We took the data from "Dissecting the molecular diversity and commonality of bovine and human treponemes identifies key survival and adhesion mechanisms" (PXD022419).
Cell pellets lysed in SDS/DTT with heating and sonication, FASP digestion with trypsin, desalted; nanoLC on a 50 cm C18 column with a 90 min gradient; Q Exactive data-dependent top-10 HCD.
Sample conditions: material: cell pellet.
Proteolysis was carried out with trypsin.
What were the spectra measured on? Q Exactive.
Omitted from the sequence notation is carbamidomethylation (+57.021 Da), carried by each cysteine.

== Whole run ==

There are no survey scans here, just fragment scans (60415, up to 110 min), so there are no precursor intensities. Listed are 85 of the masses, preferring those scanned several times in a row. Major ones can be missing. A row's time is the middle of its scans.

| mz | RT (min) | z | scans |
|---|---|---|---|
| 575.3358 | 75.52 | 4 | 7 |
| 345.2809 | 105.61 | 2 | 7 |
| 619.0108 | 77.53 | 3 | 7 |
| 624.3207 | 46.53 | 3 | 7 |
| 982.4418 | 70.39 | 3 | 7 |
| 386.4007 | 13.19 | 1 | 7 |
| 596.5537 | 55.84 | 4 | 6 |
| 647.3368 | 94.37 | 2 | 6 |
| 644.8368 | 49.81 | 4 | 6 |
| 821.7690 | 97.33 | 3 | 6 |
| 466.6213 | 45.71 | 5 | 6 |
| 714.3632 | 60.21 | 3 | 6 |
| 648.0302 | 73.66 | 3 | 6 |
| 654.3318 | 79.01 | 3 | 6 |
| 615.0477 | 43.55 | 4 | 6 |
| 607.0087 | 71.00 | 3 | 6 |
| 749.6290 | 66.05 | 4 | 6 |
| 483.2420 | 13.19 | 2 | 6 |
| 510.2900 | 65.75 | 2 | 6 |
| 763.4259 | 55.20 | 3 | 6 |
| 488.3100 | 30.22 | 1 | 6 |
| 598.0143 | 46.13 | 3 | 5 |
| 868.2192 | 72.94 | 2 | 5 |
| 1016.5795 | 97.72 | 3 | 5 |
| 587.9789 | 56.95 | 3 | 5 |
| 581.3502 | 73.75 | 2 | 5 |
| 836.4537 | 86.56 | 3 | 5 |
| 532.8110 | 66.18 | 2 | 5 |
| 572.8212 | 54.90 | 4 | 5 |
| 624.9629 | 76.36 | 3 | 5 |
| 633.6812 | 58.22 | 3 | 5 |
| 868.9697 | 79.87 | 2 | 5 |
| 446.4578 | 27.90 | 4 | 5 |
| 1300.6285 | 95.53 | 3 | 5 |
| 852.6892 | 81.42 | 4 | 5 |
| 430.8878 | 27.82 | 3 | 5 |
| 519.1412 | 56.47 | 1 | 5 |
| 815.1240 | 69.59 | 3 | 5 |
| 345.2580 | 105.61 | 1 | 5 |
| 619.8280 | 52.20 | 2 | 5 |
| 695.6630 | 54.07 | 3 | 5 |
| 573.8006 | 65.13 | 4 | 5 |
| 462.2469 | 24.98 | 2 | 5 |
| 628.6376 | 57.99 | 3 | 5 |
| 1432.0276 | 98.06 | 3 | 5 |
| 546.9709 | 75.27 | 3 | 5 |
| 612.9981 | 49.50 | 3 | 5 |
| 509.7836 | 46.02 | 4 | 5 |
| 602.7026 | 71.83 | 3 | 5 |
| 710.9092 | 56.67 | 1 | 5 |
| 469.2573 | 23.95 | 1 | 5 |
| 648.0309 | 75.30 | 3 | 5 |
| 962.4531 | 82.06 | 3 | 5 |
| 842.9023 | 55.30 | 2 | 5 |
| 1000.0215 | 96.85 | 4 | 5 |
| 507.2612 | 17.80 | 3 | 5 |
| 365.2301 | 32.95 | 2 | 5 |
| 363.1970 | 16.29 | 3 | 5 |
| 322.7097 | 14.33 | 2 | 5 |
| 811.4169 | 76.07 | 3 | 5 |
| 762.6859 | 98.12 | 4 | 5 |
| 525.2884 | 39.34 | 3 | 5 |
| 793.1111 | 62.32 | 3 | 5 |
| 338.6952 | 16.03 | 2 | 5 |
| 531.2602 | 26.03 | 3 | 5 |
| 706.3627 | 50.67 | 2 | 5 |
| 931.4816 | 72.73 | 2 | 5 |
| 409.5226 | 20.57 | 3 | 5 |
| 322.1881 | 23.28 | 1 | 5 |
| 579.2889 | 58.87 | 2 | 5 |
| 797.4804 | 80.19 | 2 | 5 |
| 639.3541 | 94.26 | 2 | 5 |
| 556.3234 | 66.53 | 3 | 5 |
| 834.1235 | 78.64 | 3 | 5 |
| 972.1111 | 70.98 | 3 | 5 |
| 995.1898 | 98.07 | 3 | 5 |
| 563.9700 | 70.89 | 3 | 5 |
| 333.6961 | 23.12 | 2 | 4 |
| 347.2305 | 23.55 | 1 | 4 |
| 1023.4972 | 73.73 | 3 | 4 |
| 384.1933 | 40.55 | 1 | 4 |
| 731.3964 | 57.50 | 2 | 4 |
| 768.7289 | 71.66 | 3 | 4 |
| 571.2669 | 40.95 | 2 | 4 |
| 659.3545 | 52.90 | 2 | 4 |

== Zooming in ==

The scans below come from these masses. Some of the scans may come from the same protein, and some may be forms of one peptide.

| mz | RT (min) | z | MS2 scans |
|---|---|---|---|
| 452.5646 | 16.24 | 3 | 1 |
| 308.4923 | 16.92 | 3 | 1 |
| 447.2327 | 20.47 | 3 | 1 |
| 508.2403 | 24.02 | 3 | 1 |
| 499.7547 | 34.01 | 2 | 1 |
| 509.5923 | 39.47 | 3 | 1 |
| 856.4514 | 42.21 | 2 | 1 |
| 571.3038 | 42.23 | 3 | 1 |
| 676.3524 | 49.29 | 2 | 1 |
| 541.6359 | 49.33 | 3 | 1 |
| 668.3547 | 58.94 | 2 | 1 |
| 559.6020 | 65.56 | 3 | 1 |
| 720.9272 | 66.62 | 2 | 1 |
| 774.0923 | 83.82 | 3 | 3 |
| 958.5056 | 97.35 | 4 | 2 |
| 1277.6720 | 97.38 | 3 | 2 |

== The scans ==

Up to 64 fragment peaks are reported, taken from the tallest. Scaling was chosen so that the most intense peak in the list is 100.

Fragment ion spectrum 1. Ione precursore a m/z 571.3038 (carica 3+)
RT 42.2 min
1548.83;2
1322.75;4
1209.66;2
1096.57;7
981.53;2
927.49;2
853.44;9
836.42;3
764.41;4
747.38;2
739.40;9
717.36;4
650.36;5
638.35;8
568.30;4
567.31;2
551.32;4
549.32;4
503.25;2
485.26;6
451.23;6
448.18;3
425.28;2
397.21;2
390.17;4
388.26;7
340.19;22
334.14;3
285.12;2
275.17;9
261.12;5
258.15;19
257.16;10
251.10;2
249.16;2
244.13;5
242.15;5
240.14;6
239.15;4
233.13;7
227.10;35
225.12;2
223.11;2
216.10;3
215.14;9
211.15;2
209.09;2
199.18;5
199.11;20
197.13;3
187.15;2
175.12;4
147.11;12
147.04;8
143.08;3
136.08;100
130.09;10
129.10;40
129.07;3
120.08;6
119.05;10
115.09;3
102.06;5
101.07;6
Sequences that fit:
1. YPELIDKNTSYIQK [very strong]
Ion assignments: 101.07 immonium Q, 102.06 immonium E, 129.10 y1-18, 130.09 y1-17, 136.08 immonium Y, 147.11 y1, 199.11 internal PE-28, 209.09 internal PE-18, 216.10 internal NT, 223.11 internal SY-28, 227.10 internal PE, 233.13 a2, 242.15 internal IQ, 244.13 internal DK, 251.10 internal SY, 257.16 y2-18, 258.15 y2-17, 261.12 b2, 275.17 y2, 340.19 internal PEL, 388.26 y3, 390.17 b3, 503.25 b4, 551.32 y4, 568.30 internal PELID, 638.35 y5, 739.40 y6, 836.42 y7-17, 853.44 y7, 981.53 y8, 1096.57 y9, 1209.66 y10, 1322.75 y11, 1548.83 y13

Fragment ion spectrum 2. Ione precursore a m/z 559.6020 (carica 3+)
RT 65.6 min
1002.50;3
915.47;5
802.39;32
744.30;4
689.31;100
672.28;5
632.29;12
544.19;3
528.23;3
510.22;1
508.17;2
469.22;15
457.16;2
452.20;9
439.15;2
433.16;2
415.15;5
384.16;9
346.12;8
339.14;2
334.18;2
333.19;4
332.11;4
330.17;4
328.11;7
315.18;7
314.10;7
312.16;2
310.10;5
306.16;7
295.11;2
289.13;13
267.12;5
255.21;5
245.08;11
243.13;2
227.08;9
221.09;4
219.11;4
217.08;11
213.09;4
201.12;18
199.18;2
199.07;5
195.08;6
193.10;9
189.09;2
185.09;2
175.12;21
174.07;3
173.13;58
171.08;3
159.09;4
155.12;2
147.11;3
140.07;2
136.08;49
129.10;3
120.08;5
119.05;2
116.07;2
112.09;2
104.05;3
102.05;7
Sequences that fit:
1. SIETDESLIGYYMR [very strong]
Ion assignments: 102.05 immonium E, 104.05 immonium M, 112.09 immonium R-17, 136.08 immonium Y, 173.13 a2, 175.12 y1, 189.09 internal TD-28, 193.10 internal GY-28, 199.07 internal TD-18, 201.12 b2, 217.08 internal TD, 221.09 internal GY, 243.13 internal IE, 245.08 internal DE, 267.12 internal YM-28, 289.13 y2-17, 295.11 internal YM, 306.16 y2, 312.16 b3-18, 314.10 internal DES-18, 328.11 internal ETD-18, 330.17 b3, 332.11 internal DES, 334.18 internal IGY, 346.12 internal ETD, 384.16 internal GYY, 433.16 internal TDES, 452.20 y3-17, 469.22 y3, 528.23 b5-18, 632.29 y4, 672.28 y5-17, 689.31 y5, 744.30 b7-18, 802.39 y6, 915.47 y7, 1002.50 y8

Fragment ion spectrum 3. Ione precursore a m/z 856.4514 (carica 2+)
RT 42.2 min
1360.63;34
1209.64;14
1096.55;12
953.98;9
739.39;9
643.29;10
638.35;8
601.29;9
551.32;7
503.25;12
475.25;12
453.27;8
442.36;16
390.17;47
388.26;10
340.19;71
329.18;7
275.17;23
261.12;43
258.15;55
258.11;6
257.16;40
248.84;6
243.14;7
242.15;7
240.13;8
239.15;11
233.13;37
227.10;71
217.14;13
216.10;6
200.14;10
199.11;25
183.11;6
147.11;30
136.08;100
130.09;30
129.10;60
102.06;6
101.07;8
Same neutral mass as scan 1, in a different charge state and at about the same time. Shared peaks include scan 1's y1, y2, y3, y4, y5, y6, y9 and y10.
Sequences that fit:
1. YPELIDKNTSYIQK [very strong]
Ion assignments: 101.07 immonium Q, 102.06 immonium E, 129.10 y1-18, 130.09 y1-17, 136.08 immonium Y, 147.11 y1, 199.11 internal PE-28, 216.10 internal NT, 227.10 internal PE, 233.13 a2, 242.15 internal IQ, 243.14 internal EL, 257.16 y2-18, 258.15 y2-17, 261.12 b2, 275.17 y2, 340.19 internal PEL, 388.26 y3, 390.17 b3, 453.27 internal PELI, 475.25 a4, 503.25 b4, 551.32 y4, 638.35 y5, 739.39 y6, 1096.55 y9, 1209.64 y10

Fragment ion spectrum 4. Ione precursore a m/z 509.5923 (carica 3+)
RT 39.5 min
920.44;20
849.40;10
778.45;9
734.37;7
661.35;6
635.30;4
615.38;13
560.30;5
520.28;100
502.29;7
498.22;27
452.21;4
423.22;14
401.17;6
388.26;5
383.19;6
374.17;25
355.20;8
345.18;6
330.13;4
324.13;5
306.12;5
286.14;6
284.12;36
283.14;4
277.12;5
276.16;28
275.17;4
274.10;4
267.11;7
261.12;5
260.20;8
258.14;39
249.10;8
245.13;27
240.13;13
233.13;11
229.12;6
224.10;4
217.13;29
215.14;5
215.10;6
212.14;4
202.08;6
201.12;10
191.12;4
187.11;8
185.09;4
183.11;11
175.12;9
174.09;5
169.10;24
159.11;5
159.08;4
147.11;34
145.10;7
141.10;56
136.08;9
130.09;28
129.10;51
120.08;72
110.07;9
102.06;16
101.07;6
Sequences that fit:
1. NSVTAFGSTTGDLQK as its M+1 isotope [strong]
Ion assignments: 101.07 immonium Q, 120.08 immonium F, 129.10 y1-18, 130.09 y1-17, 147.11 y1, 174.09 a2, 202.08 b2, 258.14 y2-17, 274.10 internal TGD, 275.17 y2, 283.14 b3-18, 284.12 b3-17, 286.14 internal GDL, 388.26 y3, 560.30 y5, 661.35 y6

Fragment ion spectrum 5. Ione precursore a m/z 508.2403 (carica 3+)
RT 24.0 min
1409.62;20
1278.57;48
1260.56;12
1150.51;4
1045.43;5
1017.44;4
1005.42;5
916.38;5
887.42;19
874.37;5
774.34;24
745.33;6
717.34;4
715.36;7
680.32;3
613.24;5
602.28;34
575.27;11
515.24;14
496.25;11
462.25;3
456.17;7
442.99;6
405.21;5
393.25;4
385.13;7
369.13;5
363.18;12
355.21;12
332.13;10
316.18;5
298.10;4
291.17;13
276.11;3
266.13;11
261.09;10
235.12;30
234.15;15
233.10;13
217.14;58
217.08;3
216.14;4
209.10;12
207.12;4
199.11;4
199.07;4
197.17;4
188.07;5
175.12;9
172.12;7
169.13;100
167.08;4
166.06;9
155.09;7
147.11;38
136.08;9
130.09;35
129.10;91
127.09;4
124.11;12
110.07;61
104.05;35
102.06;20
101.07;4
Sequences that fit:
1. IMEAMREQENGSK [very strong]
Ion assignments: 101.07 immonium Q, 102.06 immonium E, 104.05 immonium M, 129.10 y1-18, 130.09 y1-17, 147.11 y1, 216.14 y2-18, 217.14 a2, 234.15 y2, 291.17 y3, 332.13 internal MEA, 405.21 y4, 575.27 y10^2, 1260.56 y11-18, 1278.57 y11, 1409.62 y12

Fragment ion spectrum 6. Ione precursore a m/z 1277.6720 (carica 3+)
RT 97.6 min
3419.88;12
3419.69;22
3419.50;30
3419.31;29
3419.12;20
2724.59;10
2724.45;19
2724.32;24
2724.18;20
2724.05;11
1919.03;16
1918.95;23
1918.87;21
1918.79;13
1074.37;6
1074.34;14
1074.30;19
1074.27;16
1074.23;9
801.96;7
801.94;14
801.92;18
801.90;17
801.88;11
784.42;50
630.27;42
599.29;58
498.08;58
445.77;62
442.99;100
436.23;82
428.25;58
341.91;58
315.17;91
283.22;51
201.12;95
Sequences that fit:
1. TVNILQDIAEGAGDLTVALPVTGNDEVTQLAIYFNR [weak]
Ion assignments: 201.12 b2, 315.17 b3, 428.25 b4, 436.23 y3, 599.29 y4, 784.42 b7, 1918.95 y17-18

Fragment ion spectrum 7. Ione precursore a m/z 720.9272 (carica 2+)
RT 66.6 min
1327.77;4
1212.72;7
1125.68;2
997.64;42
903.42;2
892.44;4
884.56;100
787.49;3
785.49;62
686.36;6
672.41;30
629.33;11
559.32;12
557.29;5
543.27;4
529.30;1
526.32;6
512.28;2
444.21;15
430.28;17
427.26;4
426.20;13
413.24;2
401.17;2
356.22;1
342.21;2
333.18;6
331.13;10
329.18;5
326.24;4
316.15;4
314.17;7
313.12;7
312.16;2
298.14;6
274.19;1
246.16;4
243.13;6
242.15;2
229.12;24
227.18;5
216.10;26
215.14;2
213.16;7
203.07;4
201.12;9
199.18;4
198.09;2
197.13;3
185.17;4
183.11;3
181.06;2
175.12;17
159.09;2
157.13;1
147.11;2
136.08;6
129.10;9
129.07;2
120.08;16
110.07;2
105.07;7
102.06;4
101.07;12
Sequences that fit:
1. IDSQIVIIEAIAR [very strong]
Ion assignments: 101.07 immonium Q, 102.06 immonium E, 175.12 y1, 185.17 internal IV-28, 198.09 internal SQ-18, 199.18 internal II-28, 201.12 a2, 203.07 internal DS, 213.16 internal IV, 215.14 internal IE-28, 216.10 internal SQ, 227.18 internal II, 229.12 b2, 242.15 internal QI, 243.13 internal IE, 246.16 y2, 298.14 b3-18, 313.12 internal DSQ-18, 314.17 internal IEA, 316.15 b3, 326.24 internal IVI, 329.18 internal SQI, 331.13 internal DSQ, 356.22 internal IIE, 426.20 b4-18, 427.26 internal IIEA, 430.28 y4, 444.21 b4, 529.30 a5, 557.29 b5, 559.32 y5, 672.41 y6, 785.49 y7, 884.56 y8, 997.64 y9, 1212.72 y11, 1327.77 y12

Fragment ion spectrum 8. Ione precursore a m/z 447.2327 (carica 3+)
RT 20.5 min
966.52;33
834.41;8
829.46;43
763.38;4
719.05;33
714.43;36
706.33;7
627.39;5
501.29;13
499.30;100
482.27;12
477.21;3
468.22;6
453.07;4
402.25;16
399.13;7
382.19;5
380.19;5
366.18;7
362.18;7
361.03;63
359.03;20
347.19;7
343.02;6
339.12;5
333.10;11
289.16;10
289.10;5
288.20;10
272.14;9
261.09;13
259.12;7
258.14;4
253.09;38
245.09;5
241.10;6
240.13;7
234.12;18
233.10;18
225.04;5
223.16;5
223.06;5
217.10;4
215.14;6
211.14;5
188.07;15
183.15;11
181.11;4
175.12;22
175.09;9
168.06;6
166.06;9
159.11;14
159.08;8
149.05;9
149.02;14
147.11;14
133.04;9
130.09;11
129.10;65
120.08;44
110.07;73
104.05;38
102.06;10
Sequences that fit:
1. MEIHDSKPINR [very strong]
Ion assignments: 102.06 immonium E, 104.05 immonium M, 110.07 immonium H, 175.12 y1, 183.15 internal PI-28, 211.14 internal PI, 233.10 a2, 253.09 internal HD, 261.09 b2, 272.14 y2-17, 289.16 y2, 362.18 internal EIH-18, 366.18 internal IHD, 380.19 internal EIH, 402.25 y3, 468.22 internal HDSK, 482.27 y4-17, 499.30 y4, 627.39 y5, 714.43 y6, 829.46 y7, 966.52 y8

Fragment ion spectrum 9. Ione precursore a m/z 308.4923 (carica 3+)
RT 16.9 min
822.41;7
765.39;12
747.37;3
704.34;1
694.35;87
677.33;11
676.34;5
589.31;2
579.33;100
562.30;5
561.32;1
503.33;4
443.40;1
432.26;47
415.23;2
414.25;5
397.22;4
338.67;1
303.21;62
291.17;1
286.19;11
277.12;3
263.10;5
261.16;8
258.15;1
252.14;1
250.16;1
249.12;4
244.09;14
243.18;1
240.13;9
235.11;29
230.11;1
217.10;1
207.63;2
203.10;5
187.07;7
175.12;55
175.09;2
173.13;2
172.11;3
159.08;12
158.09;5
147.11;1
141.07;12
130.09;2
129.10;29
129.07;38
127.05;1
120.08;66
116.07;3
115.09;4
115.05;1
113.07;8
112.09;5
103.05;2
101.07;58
Sequences that fit:
1. TGADFEKR [very strong]
Ion assignments: 112.09 immonium R-17, 120.08 immonium F, 129.07 internal GA, 141.07 b2-18, 158.09 y1-17, 159.08 b2, 175.12 y1, 187.07 internal AD, 207.63 y3-18^2, 230.11 b3, 235.11 internal DF-28, 240.13 internal EK-18, 244.09 internal GAD, 249.12 internal FE-28, 258.15 internal EK, 263.10 internal DF, 277.12 internal FE, 286.19 y2-17, 303.21 y2, 338.67 y5-18^2, 414.25 y3-18, 415.23 y3-17, 432.26 y3, 561.32 y4-18, 562.30 y4-17, 579.33 y4, 676.34 y5-18, 677.33 y5-17, 694.35 y5, 747.37 y6-18, 765.39 y6, 822.41 y7

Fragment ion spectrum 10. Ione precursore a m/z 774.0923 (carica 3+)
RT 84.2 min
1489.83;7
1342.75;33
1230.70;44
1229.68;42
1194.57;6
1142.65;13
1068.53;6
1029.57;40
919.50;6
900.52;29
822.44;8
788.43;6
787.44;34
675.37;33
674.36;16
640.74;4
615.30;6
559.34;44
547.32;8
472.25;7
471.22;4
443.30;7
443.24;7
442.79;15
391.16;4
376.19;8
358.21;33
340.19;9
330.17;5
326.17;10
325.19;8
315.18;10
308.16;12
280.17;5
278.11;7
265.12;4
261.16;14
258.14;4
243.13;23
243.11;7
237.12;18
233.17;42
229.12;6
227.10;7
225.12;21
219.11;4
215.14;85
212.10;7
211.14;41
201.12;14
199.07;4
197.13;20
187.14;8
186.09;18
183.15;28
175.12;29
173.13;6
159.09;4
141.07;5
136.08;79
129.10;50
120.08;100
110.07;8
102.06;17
Sequences that fit:
1. ELTYNPLFISLEIIDANAKR [very strong]
Ion assignments: 102.06 a1, 120.08 immonium F, 136.08 immonium Y, 173.13 internal IS-28, 175.12 y1, 183.15 internal PL-28, 186.09 internal AN, 201.12 internal IS, 211.14 internal PL, 212.10 internal NP, 215.14 a2, 225.12 b2-18, 229.12 internal ID, 233.17 internal LF-28, 237.12 internal TY-28, 243.13 b2, 261.16 internal LF, 265.12 internal TY, 278.11 internal YN, 280.17 y5^2, 325.19 internal NPL, 326.17 b3-18, 358.21 internal PLF, 472.25 internal NPLF, 559.34 y5, 674.36 y6, 787.44 y7, 900.52 y8, 1029.57 y9, 1142.65 y10, 1229.68 y11, 1342.75 y12, 1489.83 y13

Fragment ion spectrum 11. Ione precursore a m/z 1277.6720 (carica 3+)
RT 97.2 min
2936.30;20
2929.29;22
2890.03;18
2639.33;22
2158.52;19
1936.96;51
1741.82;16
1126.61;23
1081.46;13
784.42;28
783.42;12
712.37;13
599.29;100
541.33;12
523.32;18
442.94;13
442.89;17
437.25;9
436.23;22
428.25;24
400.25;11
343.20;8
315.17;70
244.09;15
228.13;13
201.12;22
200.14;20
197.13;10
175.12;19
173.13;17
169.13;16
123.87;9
Sequences that fit:
1. TVNILQDIAEGAGDLTVALPVTGNDEVTQLAIYFNR [strong]
Ion assignments: 169.13 internal PV-28, 173.13 a2, 175.12 y1, 197.13 internal PV, 200.14 internal NI-28, 201.12 b2, 228.13 internal NI, 244.09 internal QD, 315.17 b3, 343.20 internal TQL, 400.25 a4, 428.25 b4, 436.23 y3, 523.32 b5-18, 541.33 b5, 599.29 y4, 712.37 y5, 783.42 y6, 784.42 b7, 1936.96 y17

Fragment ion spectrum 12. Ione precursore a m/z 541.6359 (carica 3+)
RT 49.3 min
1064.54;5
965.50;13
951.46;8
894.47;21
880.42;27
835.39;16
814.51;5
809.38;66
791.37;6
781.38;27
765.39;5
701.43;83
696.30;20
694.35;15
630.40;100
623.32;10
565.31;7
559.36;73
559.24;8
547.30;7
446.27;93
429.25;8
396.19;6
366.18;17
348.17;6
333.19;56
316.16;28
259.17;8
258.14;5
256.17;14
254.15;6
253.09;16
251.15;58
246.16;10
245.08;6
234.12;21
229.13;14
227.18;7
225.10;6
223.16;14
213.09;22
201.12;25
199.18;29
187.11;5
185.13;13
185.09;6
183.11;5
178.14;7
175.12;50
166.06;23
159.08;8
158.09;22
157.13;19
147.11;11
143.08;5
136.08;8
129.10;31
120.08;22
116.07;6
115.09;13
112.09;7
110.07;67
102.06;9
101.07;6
Sequences that fit:
1. LHDKAEDIAALISAR [very strong]
Ion assignments: 102.06 immonium E, 110.07 immonium H, 112.09 immonium R-17, 115.09 internal AA-28, 143.08 internal AA, 157.13 internal IA-28, 158.09 y1-17, 159.08 internal SA, 175.12 y1, 183.11 internal IS-18, 185.13 internal IA, 199.18 internal LI-28, 201.12 internal IS, 223.16 a2, 225.10 internal HD-28, 227.18 internal LI, 229.13 y2-17, 245.08 internal ED, 246.16 y2, 251.15 b2, 253.09 internal HD, 256.17 internal IAA, 316.16 y3-17, 333.19 y3, 348.17 b3-18, 366.18 b3, 396.19 b7-18^2, 429.25 y4-17, 446.27 y4, 547.30 b5-18, 559.36 y5, 565.31 b5, 630.40 y6, 694.35 b6, 701.43 y7, 781.38 a7, 791.37 b7-18, 809.38 b7, 814.51 y8, 1064.54 b10

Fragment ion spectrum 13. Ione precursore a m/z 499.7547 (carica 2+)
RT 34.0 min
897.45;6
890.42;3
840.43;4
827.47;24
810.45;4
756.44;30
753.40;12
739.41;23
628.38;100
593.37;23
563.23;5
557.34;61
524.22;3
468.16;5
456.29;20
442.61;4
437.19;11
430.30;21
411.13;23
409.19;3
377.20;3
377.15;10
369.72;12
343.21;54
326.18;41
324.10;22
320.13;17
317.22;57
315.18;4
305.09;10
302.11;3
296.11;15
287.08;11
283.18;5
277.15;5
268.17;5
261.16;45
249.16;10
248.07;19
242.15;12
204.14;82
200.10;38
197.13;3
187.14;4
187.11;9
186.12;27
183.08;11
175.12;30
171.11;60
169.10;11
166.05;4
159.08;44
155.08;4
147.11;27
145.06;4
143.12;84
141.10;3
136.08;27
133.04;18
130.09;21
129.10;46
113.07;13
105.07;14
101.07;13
Sequences that fit:
1. TGSCYILGK [very strong]
Ion assignments: 129.10 y1-18, 130.09 y1-17, 133.04 immonium C(cam), 136.08 immonium Y, 147.11 y1, 159.08 b2, 186.12 y2-18, 187.11 y2-17, 204.14 y2, 287.08 internal GSC-18, 305.09 internal GSC, 317.22 y3, 377.20 y6^2, 411.13 internal SCY, 430.30 y4, 437.19 internal CYI, 468.16 internal GSCY, 524.22 internal SCYI, 593.37 y5, 753.40 y6, 840.43 y7, 897.45 y8
Likely interfering peptide: GLAQATLPAR (2+), giving 171.11 b2, 175.12 y1, 242.15 b3, 343.21 y3, 456.29 y4, 557.34 y5, 628.38 y6, 756.44 y7, 827.47 y8

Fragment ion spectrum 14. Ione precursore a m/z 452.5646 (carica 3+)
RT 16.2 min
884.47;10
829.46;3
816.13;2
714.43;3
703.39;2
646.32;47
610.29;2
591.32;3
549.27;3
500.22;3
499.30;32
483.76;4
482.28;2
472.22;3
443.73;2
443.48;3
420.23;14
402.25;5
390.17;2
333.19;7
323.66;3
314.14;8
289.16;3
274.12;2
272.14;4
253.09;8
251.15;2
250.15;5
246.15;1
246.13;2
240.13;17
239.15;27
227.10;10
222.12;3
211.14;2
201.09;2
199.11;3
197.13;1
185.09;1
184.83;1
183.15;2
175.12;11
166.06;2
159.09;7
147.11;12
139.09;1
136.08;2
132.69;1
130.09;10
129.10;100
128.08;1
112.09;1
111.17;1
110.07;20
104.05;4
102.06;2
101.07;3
Against scan 8, this peptide measures about 16.00 Da heavier. Shared peaks include scan 8's y1, y2, y3, y4, y6 and y7.
Sequences that fit:
1. M(+15.99)EIHDSKPINR [very strong]
Ion assignments: 102.06 immonium E, 104.05 immonium M, 110.07 immonium H, 112.09 immonium R-17, 175.12 y1, 250.15 y4^2, 272.14 y2-17, 289.16 y2, 390.17 b3, 402.25 y3, 482.28 y4-17, 483.76 y8^2, 499.30 y4, 714.43 y6, 829.46 y7

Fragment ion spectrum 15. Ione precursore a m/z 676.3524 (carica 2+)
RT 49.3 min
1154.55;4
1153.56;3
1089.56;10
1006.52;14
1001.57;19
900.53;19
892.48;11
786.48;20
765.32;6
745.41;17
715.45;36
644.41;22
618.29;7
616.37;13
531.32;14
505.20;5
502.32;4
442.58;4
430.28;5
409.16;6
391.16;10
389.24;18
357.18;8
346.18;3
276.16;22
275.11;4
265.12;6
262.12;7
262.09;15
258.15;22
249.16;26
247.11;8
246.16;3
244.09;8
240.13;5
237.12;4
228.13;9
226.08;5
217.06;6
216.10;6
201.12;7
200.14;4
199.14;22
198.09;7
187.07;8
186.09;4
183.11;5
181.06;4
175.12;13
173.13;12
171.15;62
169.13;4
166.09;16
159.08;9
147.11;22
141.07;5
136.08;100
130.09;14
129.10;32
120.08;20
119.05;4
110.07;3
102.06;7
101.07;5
Sequences that fit:
1. VVM(+15.99)NFENIIEK [very strong]
Ion assignments: 102.06 immonium E, 120.08 immonium F, 129.10 y1-18, 130.09 y1-17, 147.11 y1, 171.15 a2, 199.14 b2, 258.15 y2-18, 276.16 y2, 346.18 b3, 357.18 internal ENI, 389.24 y3, 391.16 internal NFE, 409.16 internal M(+15.99)NF, 502.32 y4, 505.20 internal NFEN, 616.37 y5, 745.41 y6, 892.48 y7, 1006.52 y8, 1089.56 y9-64, 1153.56 y9

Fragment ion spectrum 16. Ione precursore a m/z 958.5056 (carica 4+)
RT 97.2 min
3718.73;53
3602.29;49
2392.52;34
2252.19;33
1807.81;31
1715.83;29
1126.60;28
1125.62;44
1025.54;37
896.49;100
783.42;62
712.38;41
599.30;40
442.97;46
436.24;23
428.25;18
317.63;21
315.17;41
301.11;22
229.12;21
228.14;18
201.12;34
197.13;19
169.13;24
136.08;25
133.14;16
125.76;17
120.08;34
Same neutral mass as scan 11, at another charge and at about the same time. Recurring here: scan 11's b2, b3, b4, y3, y4, y5 and y6.
Sequences that fit:
1. TVNILQDIAEGAGDLTVALPVTGNDEVTQLAIYFNR [strong]
Ion assignments: 120.08 immonium F, 136.08 immonium Y, 169.13 internal PV-28, 197.13 internal PV, 201.12 b2, 228.14 internal NI, 229.12 internal DI, 301.11 internal GAGD, 315.17 b3, 428.25 b4, 436.24 y3, 599.30 y4, 712.38 y5, 783.42 y6, 896.49 y7, 1025.54 y18^2, 1125.62 y9

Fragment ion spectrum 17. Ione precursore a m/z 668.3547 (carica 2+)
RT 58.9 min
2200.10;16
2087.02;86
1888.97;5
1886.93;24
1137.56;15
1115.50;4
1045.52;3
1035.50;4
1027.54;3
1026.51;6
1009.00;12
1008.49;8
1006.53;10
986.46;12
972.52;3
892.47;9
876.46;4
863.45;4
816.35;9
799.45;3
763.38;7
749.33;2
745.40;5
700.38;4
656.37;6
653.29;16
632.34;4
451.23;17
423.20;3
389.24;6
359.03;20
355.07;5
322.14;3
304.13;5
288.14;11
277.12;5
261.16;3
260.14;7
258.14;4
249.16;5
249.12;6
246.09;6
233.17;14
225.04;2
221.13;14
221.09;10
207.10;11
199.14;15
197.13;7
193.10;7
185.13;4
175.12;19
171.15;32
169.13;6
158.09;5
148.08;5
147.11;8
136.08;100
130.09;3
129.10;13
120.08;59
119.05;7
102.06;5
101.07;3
Relative to scan 15, the neutral mass is about 16.00 Da lighter. Recurring here: that scan's b2, y1, y3, y6, y7 and y8. Moved by the same mass: that scan's y9 to 1137.56.
Sequences that fit:
1. VVMNFENIIEK [very strong]
Ion assignments: 102.06 immonium E, 120.08 immonium F, 129.10 y1-18, 130.09 y1-17, 147.11 y1, 171.15 a2, 199.14 b2, 258.14 y2-18, 389.24 y3, 745.40 y6, 892.47 y7, 1006.53 y8, 1137.56 y9
Likely interfering peptide: YGTFIAEYNRPLKEGLYSDFER (4+), giving 175.12 y1, 221.09 b2, 322.14 b3, 451.23 y3, 653.29 y5, 986.46 y8, 1115.50 y9, 2087.02 y17, 2200.10 y18

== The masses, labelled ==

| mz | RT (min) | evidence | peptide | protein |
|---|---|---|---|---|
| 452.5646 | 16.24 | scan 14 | M(+15.99)EIHDSKPINR | HAMP domain-containing protein (A0AAE6IU31) |
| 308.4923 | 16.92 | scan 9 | TGADFEKR | HAMP domain-containing protein (A0AAE6IU31) |
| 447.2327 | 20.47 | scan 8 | MEIHDSKPINR | HAMP domain-containing protein (A0AAE6IU31) |
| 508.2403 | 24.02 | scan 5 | IMEAMREQENGSK | a variant or close relative of HAMP domain-containing protein (A0AAE6IU31) |
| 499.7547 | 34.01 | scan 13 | TGSCYILGK | HAMP domain-containing protein (A0AAE6IU31) |
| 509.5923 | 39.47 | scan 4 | NSVTAFGSTTGDLQK as its M+1 isotope | HAMP domain-containing protein (A0AAE6IU31) |
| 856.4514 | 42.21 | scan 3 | YPELIDKNTSYIQK | HAMP domain-containing protein (A0AAE6IU31) |
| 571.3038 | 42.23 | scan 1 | YPELIDKNTSYIQK | HAMP domain-containing protein (A0AAE6IU31) |
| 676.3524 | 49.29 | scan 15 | VVM(+15.99)NFENIIEK | HAMP domain-containing protein (A0AAE6IU31) |
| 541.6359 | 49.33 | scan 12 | LHDKAEDIAALISAR | HAMP domain-containing protein (A0AAE6IU31) |
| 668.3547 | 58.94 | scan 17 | VVMNFENIIEK | HAMP domain-containing protein (A0AAE6IU31) |
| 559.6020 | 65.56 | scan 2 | SIETDESLIGYYMR | HAMP domain-containing protein (A0AAE6IU31) |
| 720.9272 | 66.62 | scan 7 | IDSQIVIIEAIAR | HAMP domain-containing protein (A0AAE6IU31) |
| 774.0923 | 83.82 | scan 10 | ELTYNPLFISLEIIDANAKR | HAMP domain-containing protein (A0AAE6IU31) |
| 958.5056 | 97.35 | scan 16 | TVNILQDIAEGAGDLTVALPVTGNDEVTQLAIYFNR | HAMP domain-containing protein (A0AAE6IU31) |
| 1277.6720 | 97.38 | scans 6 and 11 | TVNILQDIAEGAGDLTVALPVTGNDEVTQLAIYFNR | HAMP domain-containing protein (A0AAE6IU31) |

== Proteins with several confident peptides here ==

- Scans 1, 2, 3, 4, 5, 7, 8, 9, 10, 11, 12, 13, 14, 15, 16 and 17: 12 peptides of HAMP domain-containing protein (FUT82_10275, A0AAE6IU31, Treponema phagedenis) or of its close relatives. Scan 6 may belong here too.